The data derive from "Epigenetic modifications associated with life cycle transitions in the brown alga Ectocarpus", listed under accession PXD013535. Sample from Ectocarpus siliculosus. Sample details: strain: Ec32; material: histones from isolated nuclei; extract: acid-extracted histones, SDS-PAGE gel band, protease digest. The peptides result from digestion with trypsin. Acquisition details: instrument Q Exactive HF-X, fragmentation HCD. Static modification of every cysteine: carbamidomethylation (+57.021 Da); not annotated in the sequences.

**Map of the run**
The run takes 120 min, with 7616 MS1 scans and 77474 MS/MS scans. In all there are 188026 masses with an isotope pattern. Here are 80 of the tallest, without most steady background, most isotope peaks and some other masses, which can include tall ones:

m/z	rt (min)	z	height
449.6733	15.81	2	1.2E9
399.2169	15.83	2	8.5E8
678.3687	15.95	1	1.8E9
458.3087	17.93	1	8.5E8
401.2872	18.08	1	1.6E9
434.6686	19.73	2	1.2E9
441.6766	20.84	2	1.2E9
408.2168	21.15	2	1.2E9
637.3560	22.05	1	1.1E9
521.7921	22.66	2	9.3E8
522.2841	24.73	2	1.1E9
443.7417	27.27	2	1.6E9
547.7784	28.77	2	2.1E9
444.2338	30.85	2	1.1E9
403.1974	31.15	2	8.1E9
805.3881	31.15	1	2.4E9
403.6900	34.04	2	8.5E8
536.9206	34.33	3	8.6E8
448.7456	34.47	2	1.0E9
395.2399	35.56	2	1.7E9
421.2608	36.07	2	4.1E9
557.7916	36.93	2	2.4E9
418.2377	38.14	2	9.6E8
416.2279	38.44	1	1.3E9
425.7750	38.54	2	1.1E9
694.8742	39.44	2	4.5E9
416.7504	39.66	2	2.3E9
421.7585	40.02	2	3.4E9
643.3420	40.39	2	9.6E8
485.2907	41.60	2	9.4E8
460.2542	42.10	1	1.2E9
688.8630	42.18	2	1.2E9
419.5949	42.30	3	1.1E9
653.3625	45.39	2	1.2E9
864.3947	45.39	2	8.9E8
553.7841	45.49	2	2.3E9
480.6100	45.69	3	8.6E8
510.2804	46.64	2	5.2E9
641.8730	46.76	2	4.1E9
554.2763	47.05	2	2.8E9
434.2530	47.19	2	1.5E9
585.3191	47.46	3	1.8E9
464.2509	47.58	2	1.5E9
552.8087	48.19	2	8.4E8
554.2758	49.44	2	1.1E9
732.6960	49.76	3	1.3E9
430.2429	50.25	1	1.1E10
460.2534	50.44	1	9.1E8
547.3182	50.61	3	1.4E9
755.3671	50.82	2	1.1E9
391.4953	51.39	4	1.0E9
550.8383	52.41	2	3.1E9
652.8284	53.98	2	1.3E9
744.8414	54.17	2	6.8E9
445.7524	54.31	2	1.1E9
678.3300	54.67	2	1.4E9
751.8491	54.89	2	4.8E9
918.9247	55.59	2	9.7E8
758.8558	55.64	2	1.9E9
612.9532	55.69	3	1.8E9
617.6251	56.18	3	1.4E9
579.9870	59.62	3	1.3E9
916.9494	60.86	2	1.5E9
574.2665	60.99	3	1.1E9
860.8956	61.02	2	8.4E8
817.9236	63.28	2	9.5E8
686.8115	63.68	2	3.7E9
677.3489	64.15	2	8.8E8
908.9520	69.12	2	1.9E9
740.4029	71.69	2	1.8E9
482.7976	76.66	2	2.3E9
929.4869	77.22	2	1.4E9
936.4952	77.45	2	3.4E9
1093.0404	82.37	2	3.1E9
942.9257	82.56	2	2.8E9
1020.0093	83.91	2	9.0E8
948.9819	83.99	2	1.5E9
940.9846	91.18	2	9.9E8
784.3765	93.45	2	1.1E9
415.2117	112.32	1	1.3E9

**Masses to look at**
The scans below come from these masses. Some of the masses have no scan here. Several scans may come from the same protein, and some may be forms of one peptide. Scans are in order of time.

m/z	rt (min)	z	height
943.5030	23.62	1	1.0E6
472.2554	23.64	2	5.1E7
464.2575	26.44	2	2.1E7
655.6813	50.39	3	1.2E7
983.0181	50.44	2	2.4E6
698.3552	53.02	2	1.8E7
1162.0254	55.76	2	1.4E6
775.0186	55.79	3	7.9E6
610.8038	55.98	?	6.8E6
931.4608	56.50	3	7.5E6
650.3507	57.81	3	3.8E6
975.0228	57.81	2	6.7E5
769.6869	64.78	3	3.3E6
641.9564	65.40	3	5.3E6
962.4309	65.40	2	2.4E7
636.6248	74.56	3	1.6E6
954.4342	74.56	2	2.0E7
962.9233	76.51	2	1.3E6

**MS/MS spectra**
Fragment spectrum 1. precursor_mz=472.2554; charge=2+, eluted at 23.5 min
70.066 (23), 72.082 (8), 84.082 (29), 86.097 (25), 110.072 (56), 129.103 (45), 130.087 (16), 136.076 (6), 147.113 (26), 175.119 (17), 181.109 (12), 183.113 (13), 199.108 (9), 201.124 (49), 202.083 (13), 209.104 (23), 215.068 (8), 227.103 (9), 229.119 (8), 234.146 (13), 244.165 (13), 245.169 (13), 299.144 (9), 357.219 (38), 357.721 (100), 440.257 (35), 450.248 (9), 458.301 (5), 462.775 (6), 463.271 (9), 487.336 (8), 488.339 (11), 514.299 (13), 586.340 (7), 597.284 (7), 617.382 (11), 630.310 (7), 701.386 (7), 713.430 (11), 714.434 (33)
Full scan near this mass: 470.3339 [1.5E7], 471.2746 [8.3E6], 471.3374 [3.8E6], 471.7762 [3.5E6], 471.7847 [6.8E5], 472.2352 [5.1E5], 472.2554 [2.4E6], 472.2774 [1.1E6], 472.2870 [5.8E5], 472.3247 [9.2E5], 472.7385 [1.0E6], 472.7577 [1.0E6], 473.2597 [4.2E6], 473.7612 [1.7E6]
Sequences that fit:
* HAQLM(ox)LSK (confidence 99%)
What each peak is: Imm-K-NH3 at 84.08, Imm-L/I at 86.10, Imm-H at 110.07, y1-H2O at 129.10, y1-NH3 at 130.09, y1 at 147.11, a2 at 181.11, b2 at 209.10, y2 at 234.15, b5^2 at 299.14, parent-CH4SO^2 at 440.26, b4 at 450.25, b5 at 597.28

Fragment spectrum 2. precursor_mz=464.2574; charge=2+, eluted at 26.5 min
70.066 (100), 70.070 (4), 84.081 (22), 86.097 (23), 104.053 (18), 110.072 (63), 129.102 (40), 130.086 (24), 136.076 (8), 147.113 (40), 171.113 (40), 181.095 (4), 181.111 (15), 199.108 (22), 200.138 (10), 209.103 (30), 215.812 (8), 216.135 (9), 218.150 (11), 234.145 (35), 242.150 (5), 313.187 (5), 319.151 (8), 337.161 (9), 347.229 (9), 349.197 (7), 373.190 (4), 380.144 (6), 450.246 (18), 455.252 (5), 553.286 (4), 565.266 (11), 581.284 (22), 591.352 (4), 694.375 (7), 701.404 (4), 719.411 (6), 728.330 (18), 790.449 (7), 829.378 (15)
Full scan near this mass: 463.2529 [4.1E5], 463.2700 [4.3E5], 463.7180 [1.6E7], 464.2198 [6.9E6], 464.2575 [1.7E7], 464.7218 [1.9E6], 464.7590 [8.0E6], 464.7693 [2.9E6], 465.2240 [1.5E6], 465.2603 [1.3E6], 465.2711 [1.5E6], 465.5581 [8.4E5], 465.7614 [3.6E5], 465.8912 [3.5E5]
Against scan 1, this peptide measures about 16.00 Da lighter. The peaks in common include scan 1's b2, b4, y1 and y2. Moved by the same mass: that scan's b5 to 581.28.
Sequences that fit:
* HAQLMLSK (confidence 99%)
What each peak is: Imm-K-NH3 at 84.08, Imm-L/I at 86.10, Imm-M at 104.05, Imm-H at 110.07, y1-H2O at 129.10, y1-NH3 at 130.09, y1 at 147.11, b2 at 209.10, y2-H2O at 216.14, y2 at 234.15, int(QL) at 242.15, int(AQL) at 313.19, b3-H2O at 319.15, b3 at 337.16, y3 at 347.23, int(QLM) at 373.19, b4 at 450.25, parent-H2O^2 at 455.25, b5 at 581.28, y5 at 591.35, b6 at 694.38, y6-H2O at 701.40, y6 at 719.41, y7 at 790.45

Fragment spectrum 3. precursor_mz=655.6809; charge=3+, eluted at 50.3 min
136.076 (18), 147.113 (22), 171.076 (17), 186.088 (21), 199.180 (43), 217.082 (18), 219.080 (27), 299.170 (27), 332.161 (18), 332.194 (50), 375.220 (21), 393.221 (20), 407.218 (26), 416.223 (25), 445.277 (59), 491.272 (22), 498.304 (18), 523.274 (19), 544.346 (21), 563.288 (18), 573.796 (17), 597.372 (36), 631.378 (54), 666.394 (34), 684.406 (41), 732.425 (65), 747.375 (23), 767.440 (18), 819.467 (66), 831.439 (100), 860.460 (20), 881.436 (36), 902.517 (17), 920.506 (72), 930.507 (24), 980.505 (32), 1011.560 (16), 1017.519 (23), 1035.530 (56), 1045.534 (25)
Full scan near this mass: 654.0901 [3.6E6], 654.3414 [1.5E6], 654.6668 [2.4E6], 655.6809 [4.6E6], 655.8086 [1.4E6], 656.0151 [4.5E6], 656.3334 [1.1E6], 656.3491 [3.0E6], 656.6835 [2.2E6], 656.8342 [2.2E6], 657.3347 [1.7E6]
Sequences that fit:
* ILRDVSM(ox)VDTSTSVLGQK (confidence 99%)
What each peak is: y1 at 147.11, int(GQ) at 186.09, a2 at 199.18, int(DT) at 217.08, int(LGQ) at 299.17, y3 at 332.19, b7-H2O^2 at 407.22, b7^2 at 416.22, y4 at 445.28, b4 at 498.30, b9^2 at 523.27, y5 at 544.35, b10^2 at 573.80, b5 at 597.37, y6 at 631.38, b6-H2O at 666.39, b6 at 684.41, y7 at 732.43, b7-CH4SO at 767.44, b7 at 831.44, a8 at 902.52, y9 at 920.51, b8 at 930.51, y10-H2O at 1017.52, y10 at 1035.53, b9 at 1045.53

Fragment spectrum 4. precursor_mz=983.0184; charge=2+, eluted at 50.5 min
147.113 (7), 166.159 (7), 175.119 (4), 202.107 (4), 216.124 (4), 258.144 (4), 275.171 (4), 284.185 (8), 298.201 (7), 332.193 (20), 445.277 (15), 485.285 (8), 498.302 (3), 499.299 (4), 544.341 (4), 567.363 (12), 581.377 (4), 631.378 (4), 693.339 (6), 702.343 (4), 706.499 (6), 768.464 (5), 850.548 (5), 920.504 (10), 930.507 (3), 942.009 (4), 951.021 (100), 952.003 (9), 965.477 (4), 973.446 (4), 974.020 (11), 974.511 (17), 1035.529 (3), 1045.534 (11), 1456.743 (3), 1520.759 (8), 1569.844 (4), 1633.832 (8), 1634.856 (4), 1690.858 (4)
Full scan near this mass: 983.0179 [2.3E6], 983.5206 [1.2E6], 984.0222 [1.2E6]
The same neutral mass as scan 3, in a different charge state and at about the same time. Shared peaks include scan 3's b9, y1, y3, y4, y5, y6, y9 and y10.
Sequences that fit:
* ILRDVSM(ox)VDTSTSVLGQK (confidence 99%)
What each peak is: y1 at 147.11, y2-NH3 at 258.14, y2 at 275.17, y3 at 332.19, y4 at 445.28, b4 at 498.30, y5 at 544.34, y6 at 631.38, b13-H2O^2 at 702.34, y9 at 920.50, b8 at 930.51, parent-CH4SO^2 at 951.02, parent-H2O^2 at 974.02, parent-NH3^2 at 974.51, y10 at 1035.53, b9 at 1045.53, b14 at 1520.76, b15-CH4SO at 1569.84, b15 at 1633.83, b16 at 1690.86

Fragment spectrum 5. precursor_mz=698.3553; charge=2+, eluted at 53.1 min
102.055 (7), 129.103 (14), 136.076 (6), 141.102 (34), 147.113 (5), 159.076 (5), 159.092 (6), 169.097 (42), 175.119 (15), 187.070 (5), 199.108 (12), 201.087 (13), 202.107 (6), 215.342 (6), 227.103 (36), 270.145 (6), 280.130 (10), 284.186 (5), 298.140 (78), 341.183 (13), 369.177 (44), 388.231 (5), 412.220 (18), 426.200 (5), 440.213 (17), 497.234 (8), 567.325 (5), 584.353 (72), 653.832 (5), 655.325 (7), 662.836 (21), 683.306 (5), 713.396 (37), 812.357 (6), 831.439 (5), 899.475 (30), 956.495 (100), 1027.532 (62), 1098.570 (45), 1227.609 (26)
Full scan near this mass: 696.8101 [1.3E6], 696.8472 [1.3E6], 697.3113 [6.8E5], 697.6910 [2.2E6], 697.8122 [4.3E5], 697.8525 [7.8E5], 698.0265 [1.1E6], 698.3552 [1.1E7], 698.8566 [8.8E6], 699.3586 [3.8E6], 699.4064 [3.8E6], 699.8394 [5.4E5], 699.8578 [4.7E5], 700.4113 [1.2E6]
Sequences that fit:
* APEAAGWEPVNVR (confidence 99%)
What each peak is: Imm-E at 102.06, a2 at 141.10, Imm-W at 159.09, b2 at 169.10, y1 at 175.12, int(PE-CO) at 199.11, int(EA) at 201.09, int(PE) at 227.10, a3 at 270.15, b3-H2O at 280.13, b3 at 298.14, a4 at 341.18, b4 at 369.18, y3 at 388.23, a5 at 412.22, int(PEAAG) at 426.20, b5 at 440.21, b6 at 497.23, y5-NH3 at 567.33, y5 at 584.35, y12-H2O^2 at 653.83, y12^2 at 662.84, y6 at 713.40, b8 at 812.36, y7 at 899.48, y8 at 956.50, y9 at 1027.53, y10 at 1098.57, y11 at 1227.61

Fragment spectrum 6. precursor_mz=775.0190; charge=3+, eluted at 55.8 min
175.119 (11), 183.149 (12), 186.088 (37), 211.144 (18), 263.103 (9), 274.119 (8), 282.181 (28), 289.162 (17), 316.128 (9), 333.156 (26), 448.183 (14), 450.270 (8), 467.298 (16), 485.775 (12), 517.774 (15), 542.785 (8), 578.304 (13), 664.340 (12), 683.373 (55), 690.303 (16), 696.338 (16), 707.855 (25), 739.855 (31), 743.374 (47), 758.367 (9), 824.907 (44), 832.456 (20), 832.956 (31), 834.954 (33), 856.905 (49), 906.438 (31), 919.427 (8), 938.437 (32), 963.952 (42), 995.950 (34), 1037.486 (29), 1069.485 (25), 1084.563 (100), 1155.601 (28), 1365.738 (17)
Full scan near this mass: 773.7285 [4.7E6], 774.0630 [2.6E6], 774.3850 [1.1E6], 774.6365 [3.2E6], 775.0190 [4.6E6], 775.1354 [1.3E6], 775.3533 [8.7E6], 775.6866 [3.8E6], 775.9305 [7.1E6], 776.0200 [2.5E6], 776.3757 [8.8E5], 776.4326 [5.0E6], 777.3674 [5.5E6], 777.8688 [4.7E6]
Sequences that fit:
* NAFDYYASGANDM(ox)VTLRENR (confidence 90%)
What each peak is: y1 at 175.12, b2 at 186.09, y2 at 289.16, b3-NH3 at 316.13, b3 at 333.16, b4 at 448.18, y8-CH4SO^2 at 485.78, y8^2 at 517.77, y12-CH4SO^2 at 664.34, y12^2 at 696.34, y13-CH4SO^2 at 707.86, y13^2 at 739.86, y15-CH4SO^2 at 824.91, y15^2 at 856.91, y16-CH4SO^2 at 906.44, y16^2 at 938.44, y17-CH4SO^2 at 963.95, y17^2 at 995.95, y18-CH4SO^2 at 1037.49, y18^2 at 1069.49

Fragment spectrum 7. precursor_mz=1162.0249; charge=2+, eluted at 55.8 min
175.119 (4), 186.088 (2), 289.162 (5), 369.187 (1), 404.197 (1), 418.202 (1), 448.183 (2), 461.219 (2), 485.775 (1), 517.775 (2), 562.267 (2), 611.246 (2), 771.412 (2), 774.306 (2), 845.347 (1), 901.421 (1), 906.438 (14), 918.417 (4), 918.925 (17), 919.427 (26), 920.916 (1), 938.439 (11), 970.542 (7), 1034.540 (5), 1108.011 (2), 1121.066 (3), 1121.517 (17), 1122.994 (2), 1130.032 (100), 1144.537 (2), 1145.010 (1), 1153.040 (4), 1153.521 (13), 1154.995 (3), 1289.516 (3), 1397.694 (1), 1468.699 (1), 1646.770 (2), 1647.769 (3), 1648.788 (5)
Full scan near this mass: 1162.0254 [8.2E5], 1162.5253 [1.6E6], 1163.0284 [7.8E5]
Same neutral mass as scan 6, in a different charge state and at about the same time. Shared peaks include scan 6's b2, b4, y1, y2 and y16^2.
Sequences that fit:
* NAFDYYASGANDM(ox)VTLRENR (confidence 90%)
What each peak is: y1 at 175.12, b2 at 186.09, y2 at 289.16, y3 at 418.20, b4 at 448.18, b5 at 611.25, y6-NH3 at 771.41, b6 at 774.31, b7 at 845.35, y16-CH4SO^2 at 906.44, y16^2 at 938.44, y8-CH4SO at 970.54, y8 at 1034.54, parent-CH4SO^2 at 1130.03, parent-NH3^2 at 1153.52, b12 at 1289.52

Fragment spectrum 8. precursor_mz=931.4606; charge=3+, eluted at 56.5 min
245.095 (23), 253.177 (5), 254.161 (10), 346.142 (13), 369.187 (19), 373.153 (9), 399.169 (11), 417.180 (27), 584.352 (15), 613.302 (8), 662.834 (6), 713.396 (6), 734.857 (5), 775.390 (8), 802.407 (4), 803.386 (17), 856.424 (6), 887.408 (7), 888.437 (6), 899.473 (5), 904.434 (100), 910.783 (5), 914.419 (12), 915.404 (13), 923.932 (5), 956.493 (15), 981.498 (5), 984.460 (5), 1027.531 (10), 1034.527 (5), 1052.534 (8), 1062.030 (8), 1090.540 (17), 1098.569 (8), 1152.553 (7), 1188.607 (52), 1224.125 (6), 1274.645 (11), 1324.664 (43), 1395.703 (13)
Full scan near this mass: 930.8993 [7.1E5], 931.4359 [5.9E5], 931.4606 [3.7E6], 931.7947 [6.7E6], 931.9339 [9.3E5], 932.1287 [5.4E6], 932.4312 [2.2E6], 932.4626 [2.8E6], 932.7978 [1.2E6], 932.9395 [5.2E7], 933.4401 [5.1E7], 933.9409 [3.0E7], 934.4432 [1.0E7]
Compared with scan 5, this peptide measures about 1396.66 Da heavier. The peaks in common include scan 5's y5, y6, y7, y8, y9, y10 and y12^2.
Sequences that fit:
* PM(ox)TAPVGPAQDTSKAPEAAGWEPVNVR (confidence 90%)
* P(ox)MTAPVGPAQDTSKAPEAAGWEPVNVR (confidence 10%)
Localization is not certain.
What each peak is under the best match: b2 at 245.10, b3 at 346.14, int(GWE) at 373.15, b4-H2O at 399.17, b4 at 417.18, y5 at 584.35, b6 at 613.30, y12^2 at 662.83, y6 at 713.40, b15^2 at 734.86, y7 at 899.47, y8 at 956.49, y9 at 1027.53, y20^2 at 1062.03, y21^2 at 1090.54, y10 at 1098.57, y23^2 at 1188.61, y24^2 at 1224.13, y25^2 at 1274.65, y12 at 1324.66, y13 at 1395.70

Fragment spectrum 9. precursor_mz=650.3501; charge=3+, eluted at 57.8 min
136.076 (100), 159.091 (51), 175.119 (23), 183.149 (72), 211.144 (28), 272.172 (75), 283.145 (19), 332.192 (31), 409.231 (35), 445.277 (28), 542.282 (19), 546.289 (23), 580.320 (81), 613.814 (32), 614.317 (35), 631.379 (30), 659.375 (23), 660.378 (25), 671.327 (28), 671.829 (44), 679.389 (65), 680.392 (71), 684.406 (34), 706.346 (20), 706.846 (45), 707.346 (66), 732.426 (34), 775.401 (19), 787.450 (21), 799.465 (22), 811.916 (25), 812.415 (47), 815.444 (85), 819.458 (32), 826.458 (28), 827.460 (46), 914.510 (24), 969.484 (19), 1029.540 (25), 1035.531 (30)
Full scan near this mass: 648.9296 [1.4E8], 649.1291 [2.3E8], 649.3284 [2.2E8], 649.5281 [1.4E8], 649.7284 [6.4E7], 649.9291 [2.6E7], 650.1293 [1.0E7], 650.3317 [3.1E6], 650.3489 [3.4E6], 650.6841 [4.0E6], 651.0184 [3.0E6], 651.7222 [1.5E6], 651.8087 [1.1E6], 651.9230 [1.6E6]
Relative to scan 3, this peptide measures about 15.99 Da lighter. Shared peaks include scan 3's b6, y3, y4, y6, y7 and y10. Shifted by that mass: scan 3's b7 to 815.44, b8 to 914.51, b9 to 1029.54.
Sequences that fit:
* ILRDVSMVDTSTSVLGQK (confidence 99%)
What each peak is: y3 at 332.19, y4 at 445.28, y6 at 631.38, b6 at 684.41, y7 at 732.43, a7 at 787.45, b7 at 815.44, y8 at 819.46, b8 at 914.51, b9 at 1029.54, y10 at 1035.53

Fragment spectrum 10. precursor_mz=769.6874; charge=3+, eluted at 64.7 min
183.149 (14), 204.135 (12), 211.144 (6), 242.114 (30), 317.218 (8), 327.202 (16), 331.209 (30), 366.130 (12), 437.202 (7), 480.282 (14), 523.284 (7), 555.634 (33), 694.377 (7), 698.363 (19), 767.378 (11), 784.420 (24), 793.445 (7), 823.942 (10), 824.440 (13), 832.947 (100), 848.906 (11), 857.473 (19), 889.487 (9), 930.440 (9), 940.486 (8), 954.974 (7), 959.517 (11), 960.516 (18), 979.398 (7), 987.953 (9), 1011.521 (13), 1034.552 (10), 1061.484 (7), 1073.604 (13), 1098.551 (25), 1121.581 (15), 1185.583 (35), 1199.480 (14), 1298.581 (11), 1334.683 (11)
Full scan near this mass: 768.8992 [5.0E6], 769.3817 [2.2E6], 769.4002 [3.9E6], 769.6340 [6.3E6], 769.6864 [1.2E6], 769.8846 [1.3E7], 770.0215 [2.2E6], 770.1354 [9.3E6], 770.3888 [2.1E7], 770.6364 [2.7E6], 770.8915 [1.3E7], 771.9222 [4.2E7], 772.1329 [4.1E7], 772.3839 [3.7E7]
Against scan 6, the neutral mass is about 15.99 Da lighter. Moved by the same mass, divided by the ion's charge: scan 6's y15^2 to 848.91, y16^2 to 930.44, y17^2 to 987.95, y18^2 to 1061.48.
Sequences that fit:
* NAFDYYASGANDMVTLRENR (confidence 90%)
What each peak is: y14^2 at 767.38, y15^2 at 848.91, y16^2 at 930.44, y17^2 at 987.95, y18^2 at 1061.48

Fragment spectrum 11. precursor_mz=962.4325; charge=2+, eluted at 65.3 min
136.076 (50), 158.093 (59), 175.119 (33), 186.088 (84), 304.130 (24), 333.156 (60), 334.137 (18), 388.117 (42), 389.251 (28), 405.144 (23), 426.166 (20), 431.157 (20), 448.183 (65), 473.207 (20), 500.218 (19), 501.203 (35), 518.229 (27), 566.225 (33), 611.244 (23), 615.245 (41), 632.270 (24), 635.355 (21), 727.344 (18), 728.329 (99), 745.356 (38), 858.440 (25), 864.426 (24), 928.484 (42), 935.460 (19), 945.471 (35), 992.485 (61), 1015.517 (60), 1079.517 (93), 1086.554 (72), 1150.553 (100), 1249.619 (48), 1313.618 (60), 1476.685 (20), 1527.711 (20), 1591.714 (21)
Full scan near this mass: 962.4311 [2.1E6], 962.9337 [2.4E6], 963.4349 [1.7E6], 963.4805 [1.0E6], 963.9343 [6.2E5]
Compared with scan 6, the neutral mass is about 399.18 Da lighter. The peaks in common include that scan's b2, b3, b4 and y1.
Sequences that fit:
* NAFDYYASGANDM(ox)VTLR (confidence 99%)
What each peak is: Imm-Y at 136.08, a2 at 158.09, y1 at 175.12, b2 at 186.09, b3 at 333.16, y3 at 389.25, int(FDY) at 426.17, b4-NH3 at 431.16, b4 at 448.18, b5 at 611.24, y5 at 635.36, y7 at 864.43, y9-CH4SO at 928.48, y8 at 935.46, y9 at 992.49, y10-CH4SO at 1015.52, y10 at 1079.52, y11-CH4SO at 1086.55, y11 at 1150.55, y12-CH4SO at 1249.62, y12 at 1313.62, y13 at 1476.69, y14-CH4SO at 1527.71, y14 at 1591.71

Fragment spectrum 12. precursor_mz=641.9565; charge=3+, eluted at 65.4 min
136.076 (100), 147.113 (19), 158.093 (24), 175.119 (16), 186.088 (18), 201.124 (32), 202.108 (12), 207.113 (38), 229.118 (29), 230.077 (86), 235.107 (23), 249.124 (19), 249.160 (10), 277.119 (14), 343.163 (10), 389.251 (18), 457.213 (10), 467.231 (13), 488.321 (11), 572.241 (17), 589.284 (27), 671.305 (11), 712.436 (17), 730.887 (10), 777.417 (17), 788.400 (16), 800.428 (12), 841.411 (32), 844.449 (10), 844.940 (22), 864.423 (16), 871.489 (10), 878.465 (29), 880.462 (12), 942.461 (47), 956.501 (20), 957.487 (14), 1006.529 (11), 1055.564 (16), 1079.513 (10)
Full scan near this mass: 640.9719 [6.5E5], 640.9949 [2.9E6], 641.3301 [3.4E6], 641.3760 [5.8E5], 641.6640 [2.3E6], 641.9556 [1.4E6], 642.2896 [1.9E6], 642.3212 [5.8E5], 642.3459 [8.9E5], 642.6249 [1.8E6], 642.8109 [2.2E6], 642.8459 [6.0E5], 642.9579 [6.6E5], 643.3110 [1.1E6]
The same neutral mass as scan 11, in a different charge state and at about the same time. Recurring here: scan 11's b2, y1, y3, y7 and y10.
Sequences that fit:
* NAFDYYASGANDM(ox)VTLR (confidence 90%)
What each peak is: Imm-Y at 136.08, a2 at 158.09, y1 at 175.12, b2 at 186.09, y3 at 389.25, y4 at 488.32, y7-CH4SO at 800.43, y7 at 864.42, y10 at 1079.51

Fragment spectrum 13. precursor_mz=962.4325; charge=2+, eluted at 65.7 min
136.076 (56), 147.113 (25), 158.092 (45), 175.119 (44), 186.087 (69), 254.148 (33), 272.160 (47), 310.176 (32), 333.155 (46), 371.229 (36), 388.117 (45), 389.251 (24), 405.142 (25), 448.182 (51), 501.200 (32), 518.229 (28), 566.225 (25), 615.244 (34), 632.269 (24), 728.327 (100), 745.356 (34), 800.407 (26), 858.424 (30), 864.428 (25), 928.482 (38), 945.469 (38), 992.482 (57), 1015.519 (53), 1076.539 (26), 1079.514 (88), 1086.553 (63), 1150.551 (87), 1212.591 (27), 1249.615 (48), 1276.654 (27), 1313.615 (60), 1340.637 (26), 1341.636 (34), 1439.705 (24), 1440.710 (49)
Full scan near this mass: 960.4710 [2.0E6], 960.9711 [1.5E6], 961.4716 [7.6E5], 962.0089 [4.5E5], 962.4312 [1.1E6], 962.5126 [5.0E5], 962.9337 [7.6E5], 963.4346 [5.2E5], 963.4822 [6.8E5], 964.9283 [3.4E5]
The same precursor as scan 11 and at about the same time. The peaks in common include that scan's b4, y1, y3, y7, y9, y10, y11 and y12.
Sequences that fit:
* NAFDYYASGANDM(ox)VTLR (confidence 99%)
What each peak is: Imm-Y at 136.08, a2 at 158.09, y1 at 175.12, b2 at 186.09, b3 at 333.16, y3 at 389.25, b4 at 448.18, y7 at 864.43, y9-CH4SO at 928.48, y9 at 992.48, y10-CH4SO at 1015.52, y10 at 1079.51, y11-CH4SO at 1086.55, y11 at 1150.55, y12-CH4SO at 1249.62, y12 at 1313.62

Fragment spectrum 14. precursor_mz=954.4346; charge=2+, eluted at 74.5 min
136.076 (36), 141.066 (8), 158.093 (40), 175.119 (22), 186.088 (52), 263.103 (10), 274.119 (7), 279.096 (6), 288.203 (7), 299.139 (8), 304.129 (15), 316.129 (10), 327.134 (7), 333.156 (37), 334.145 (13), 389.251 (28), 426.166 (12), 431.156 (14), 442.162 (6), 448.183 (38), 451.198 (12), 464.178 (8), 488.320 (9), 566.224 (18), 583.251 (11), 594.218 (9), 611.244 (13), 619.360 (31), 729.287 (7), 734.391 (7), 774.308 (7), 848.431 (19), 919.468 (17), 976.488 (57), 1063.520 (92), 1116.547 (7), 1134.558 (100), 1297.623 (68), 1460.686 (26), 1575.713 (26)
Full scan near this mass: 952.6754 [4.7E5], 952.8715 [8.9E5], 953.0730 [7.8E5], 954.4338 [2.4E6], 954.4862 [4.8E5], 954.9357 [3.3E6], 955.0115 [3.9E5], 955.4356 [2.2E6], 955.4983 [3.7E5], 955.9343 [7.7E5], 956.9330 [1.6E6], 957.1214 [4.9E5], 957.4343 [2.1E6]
Relative to scan 12, this peptide measures about 15.99 Da lighter. The peaks in common include that scan's b2, y1, y3 and y4. Moved by the same mass: that scan's y7 to 848.43, y10 to 1063.52.
Sequences that fit:
* NAFDYYASGANDMVTLR (confidence 99%)
What each peak is: Imm-Y at 136.08, a2 at 158.09, y1 at 175.12, b2 at 186.09, int(FD) at 263.10, int(DY) at 279.10, y2 at 288.20, int(YY-CO) at 299.14, b3-NH3 at 316.13, int(YY) at 327.13, b3 at 333.16, y3 at 389.25, int(FDY) at 426.17, b4-NH3 at 431.16, int(DYY) at 442.16, b4 at 448.18, y4 at 488.32, a5 at 583.25, b5-NH3 at 594.22, b5 at 611.24, y5 at 619.36, y6 at 734.39, b6 at 774.31, y7 at 848.43, y8 at 919.47, y9 at 976.49, y10 at 1063.52, y11-H2O at 1116.55, y11 at 1134.56, y12 at 1297.62, y13 at 1460.69, y14 at 1575.71

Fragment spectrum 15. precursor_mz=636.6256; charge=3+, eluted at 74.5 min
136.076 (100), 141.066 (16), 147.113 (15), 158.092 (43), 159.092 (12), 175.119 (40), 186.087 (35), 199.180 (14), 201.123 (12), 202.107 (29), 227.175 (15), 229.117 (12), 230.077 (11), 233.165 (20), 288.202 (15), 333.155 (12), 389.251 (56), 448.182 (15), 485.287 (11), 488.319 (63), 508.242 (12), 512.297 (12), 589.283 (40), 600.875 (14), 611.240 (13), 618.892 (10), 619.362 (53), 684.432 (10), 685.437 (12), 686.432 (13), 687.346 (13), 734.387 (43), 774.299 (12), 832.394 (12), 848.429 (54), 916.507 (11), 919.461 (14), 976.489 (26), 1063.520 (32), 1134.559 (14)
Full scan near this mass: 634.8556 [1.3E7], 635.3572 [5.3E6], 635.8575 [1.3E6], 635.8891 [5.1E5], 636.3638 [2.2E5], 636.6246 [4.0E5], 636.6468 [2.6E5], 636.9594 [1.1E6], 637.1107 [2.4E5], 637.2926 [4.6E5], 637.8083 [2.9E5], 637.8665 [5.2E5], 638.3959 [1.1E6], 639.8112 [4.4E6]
The same neutral mass as scan 14, at another charge and at about the same time. Shared peaks include scan 14's y4, y5, y6, y7, y8, y9, y10 and y11.
Sequences that fit:
* NAFDYYASGANDMVTLR (confidence 99%)
What each peak is: Imm-Y at 136.08, a2 at 158.09, y1 at 175.12, b2 at 186.09, int(VT) at 201.12, int(ND) at 230.08, y2 at 288.20, b3 at 333.16, y3 at 389.25, b4 at 448.18, y4 at 488.32, b5 at 611.24, y5 at 619.36, y6 at 734.39, y7 at 848.43, y8 at 919.46, y9 at 976.49, y10 at 1063.52, y11 at 1134.56

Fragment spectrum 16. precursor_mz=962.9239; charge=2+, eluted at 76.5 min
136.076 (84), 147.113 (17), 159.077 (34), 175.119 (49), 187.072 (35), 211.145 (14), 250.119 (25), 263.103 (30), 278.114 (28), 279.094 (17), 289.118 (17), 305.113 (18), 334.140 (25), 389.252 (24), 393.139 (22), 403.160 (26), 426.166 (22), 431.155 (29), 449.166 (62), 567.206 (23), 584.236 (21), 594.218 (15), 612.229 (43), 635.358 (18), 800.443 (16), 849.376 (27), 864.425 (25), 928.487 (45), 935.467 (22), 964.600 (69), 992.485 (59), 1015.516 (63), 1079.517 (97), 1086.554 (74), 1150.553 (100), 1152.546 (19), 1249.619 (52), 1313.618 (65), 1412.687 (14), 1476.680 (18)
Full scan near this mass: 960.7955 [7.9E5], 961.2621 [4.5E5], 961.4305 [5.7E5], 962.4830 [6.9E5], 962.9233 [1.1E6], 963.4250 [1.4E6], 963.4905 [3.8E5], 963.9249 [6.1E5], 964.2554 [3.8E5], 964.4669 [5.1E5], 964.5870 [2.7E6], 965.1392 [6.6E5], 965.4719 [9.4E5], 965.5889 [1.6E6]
Against scan 11, the neutral mass is about 0.98 Da heavier. Shared peaks include scan 11's y5, y7, y8, y9, y10, y11, y12 and y13. Moved by the same mass: that scan's b2 to 187.07, b3 to 334.14, b4 to 449.17, b5 to 612.23.
Sequences that fit:
* N(deam)AFDYYASGANDM(ox)VTLR (confidence 98%)
What each peak is: Imm-Y at 136.08, a2 at 159.08, y1 at 175.12, b2 at 187.07, int(FD) at 263.10, b3 at 334.14, y3 at 389.25, int(FDY) at 426.17, b4-H2O at 431.16, b4 at 449.17, a5 at 584.24, b5-H2O at 594.22, b5 at 612.23, y5 at 635.36, y7 at 864.43, y9-CH4SO at 928.49, y8 at 935.47, y9 at 992.49, y10-CH4SO at 1015.52, y10 at 1079.52, y11-CH4SO at 1086.55, y11 at 1150.55, y12-CH4SO at 1249.62, y12 at 1313.62, y13-CH4SO at 1412.69, y13 at 1476.68

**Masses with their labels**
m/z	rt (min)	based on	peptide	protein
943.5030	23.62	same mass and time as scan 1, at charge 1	HAQLM(ox)LSK	GOX
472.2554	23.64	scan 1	HAQLM(ox)LSK	GOX
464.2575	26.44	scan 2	HAQLMLSK	GOX
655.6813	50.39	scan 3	ILRDVSM(ox)VDTSTSVLGQK	GOX
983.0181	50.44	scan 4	ILRDVSM(ox)VDTSTSVLGQK	GOX
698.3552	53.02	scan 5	APEAAGWEPVNVR	GOX
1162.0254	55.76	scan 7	NAFDYYASGANDM(ox)VTLRENR	GOX
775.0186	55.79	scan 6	NAFDYYASGANDM(ox)VTLRENR	GOX
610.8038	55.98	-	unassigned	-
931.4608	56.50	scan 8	PM(ox)TAPVGPAQDTSKAPEAAGWEPVNVR (site uncertain)	GOX
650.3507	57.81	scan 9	ILRDVSMVDTSTSVLGQK	GOX
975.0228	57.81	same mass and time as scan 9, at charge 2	ILRDVSMVDTSTSVLGQK	GOX
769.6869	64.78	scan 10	NAFDYYASGANDMVTLRENR	GOX
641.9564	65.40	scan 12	NAFDYYASGANDM(ox)VTLR	GOX
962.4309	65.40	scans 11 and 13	NAFDYYASGANDM(ox)VTLR	GOX
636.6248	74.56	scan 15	NAFDYYASGANDMVTLR	GOX
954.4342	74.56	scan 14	NAFDYYASGANDMVTLR	GOX
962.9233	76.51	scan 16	N(deam)AFDYYASGANDM(ox)VTLR	GOX

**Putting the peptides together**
- Scans 1, 2, 3, 4, 5, 6, 7, 8, 9, 10, 11, 12, 13, 14, 15 and 16: 6 peptides of Glycolate Oxidase (GOX, D8LDI6). These scans cover residues 4-30, 35-62 and 74-91 of its 394 residues.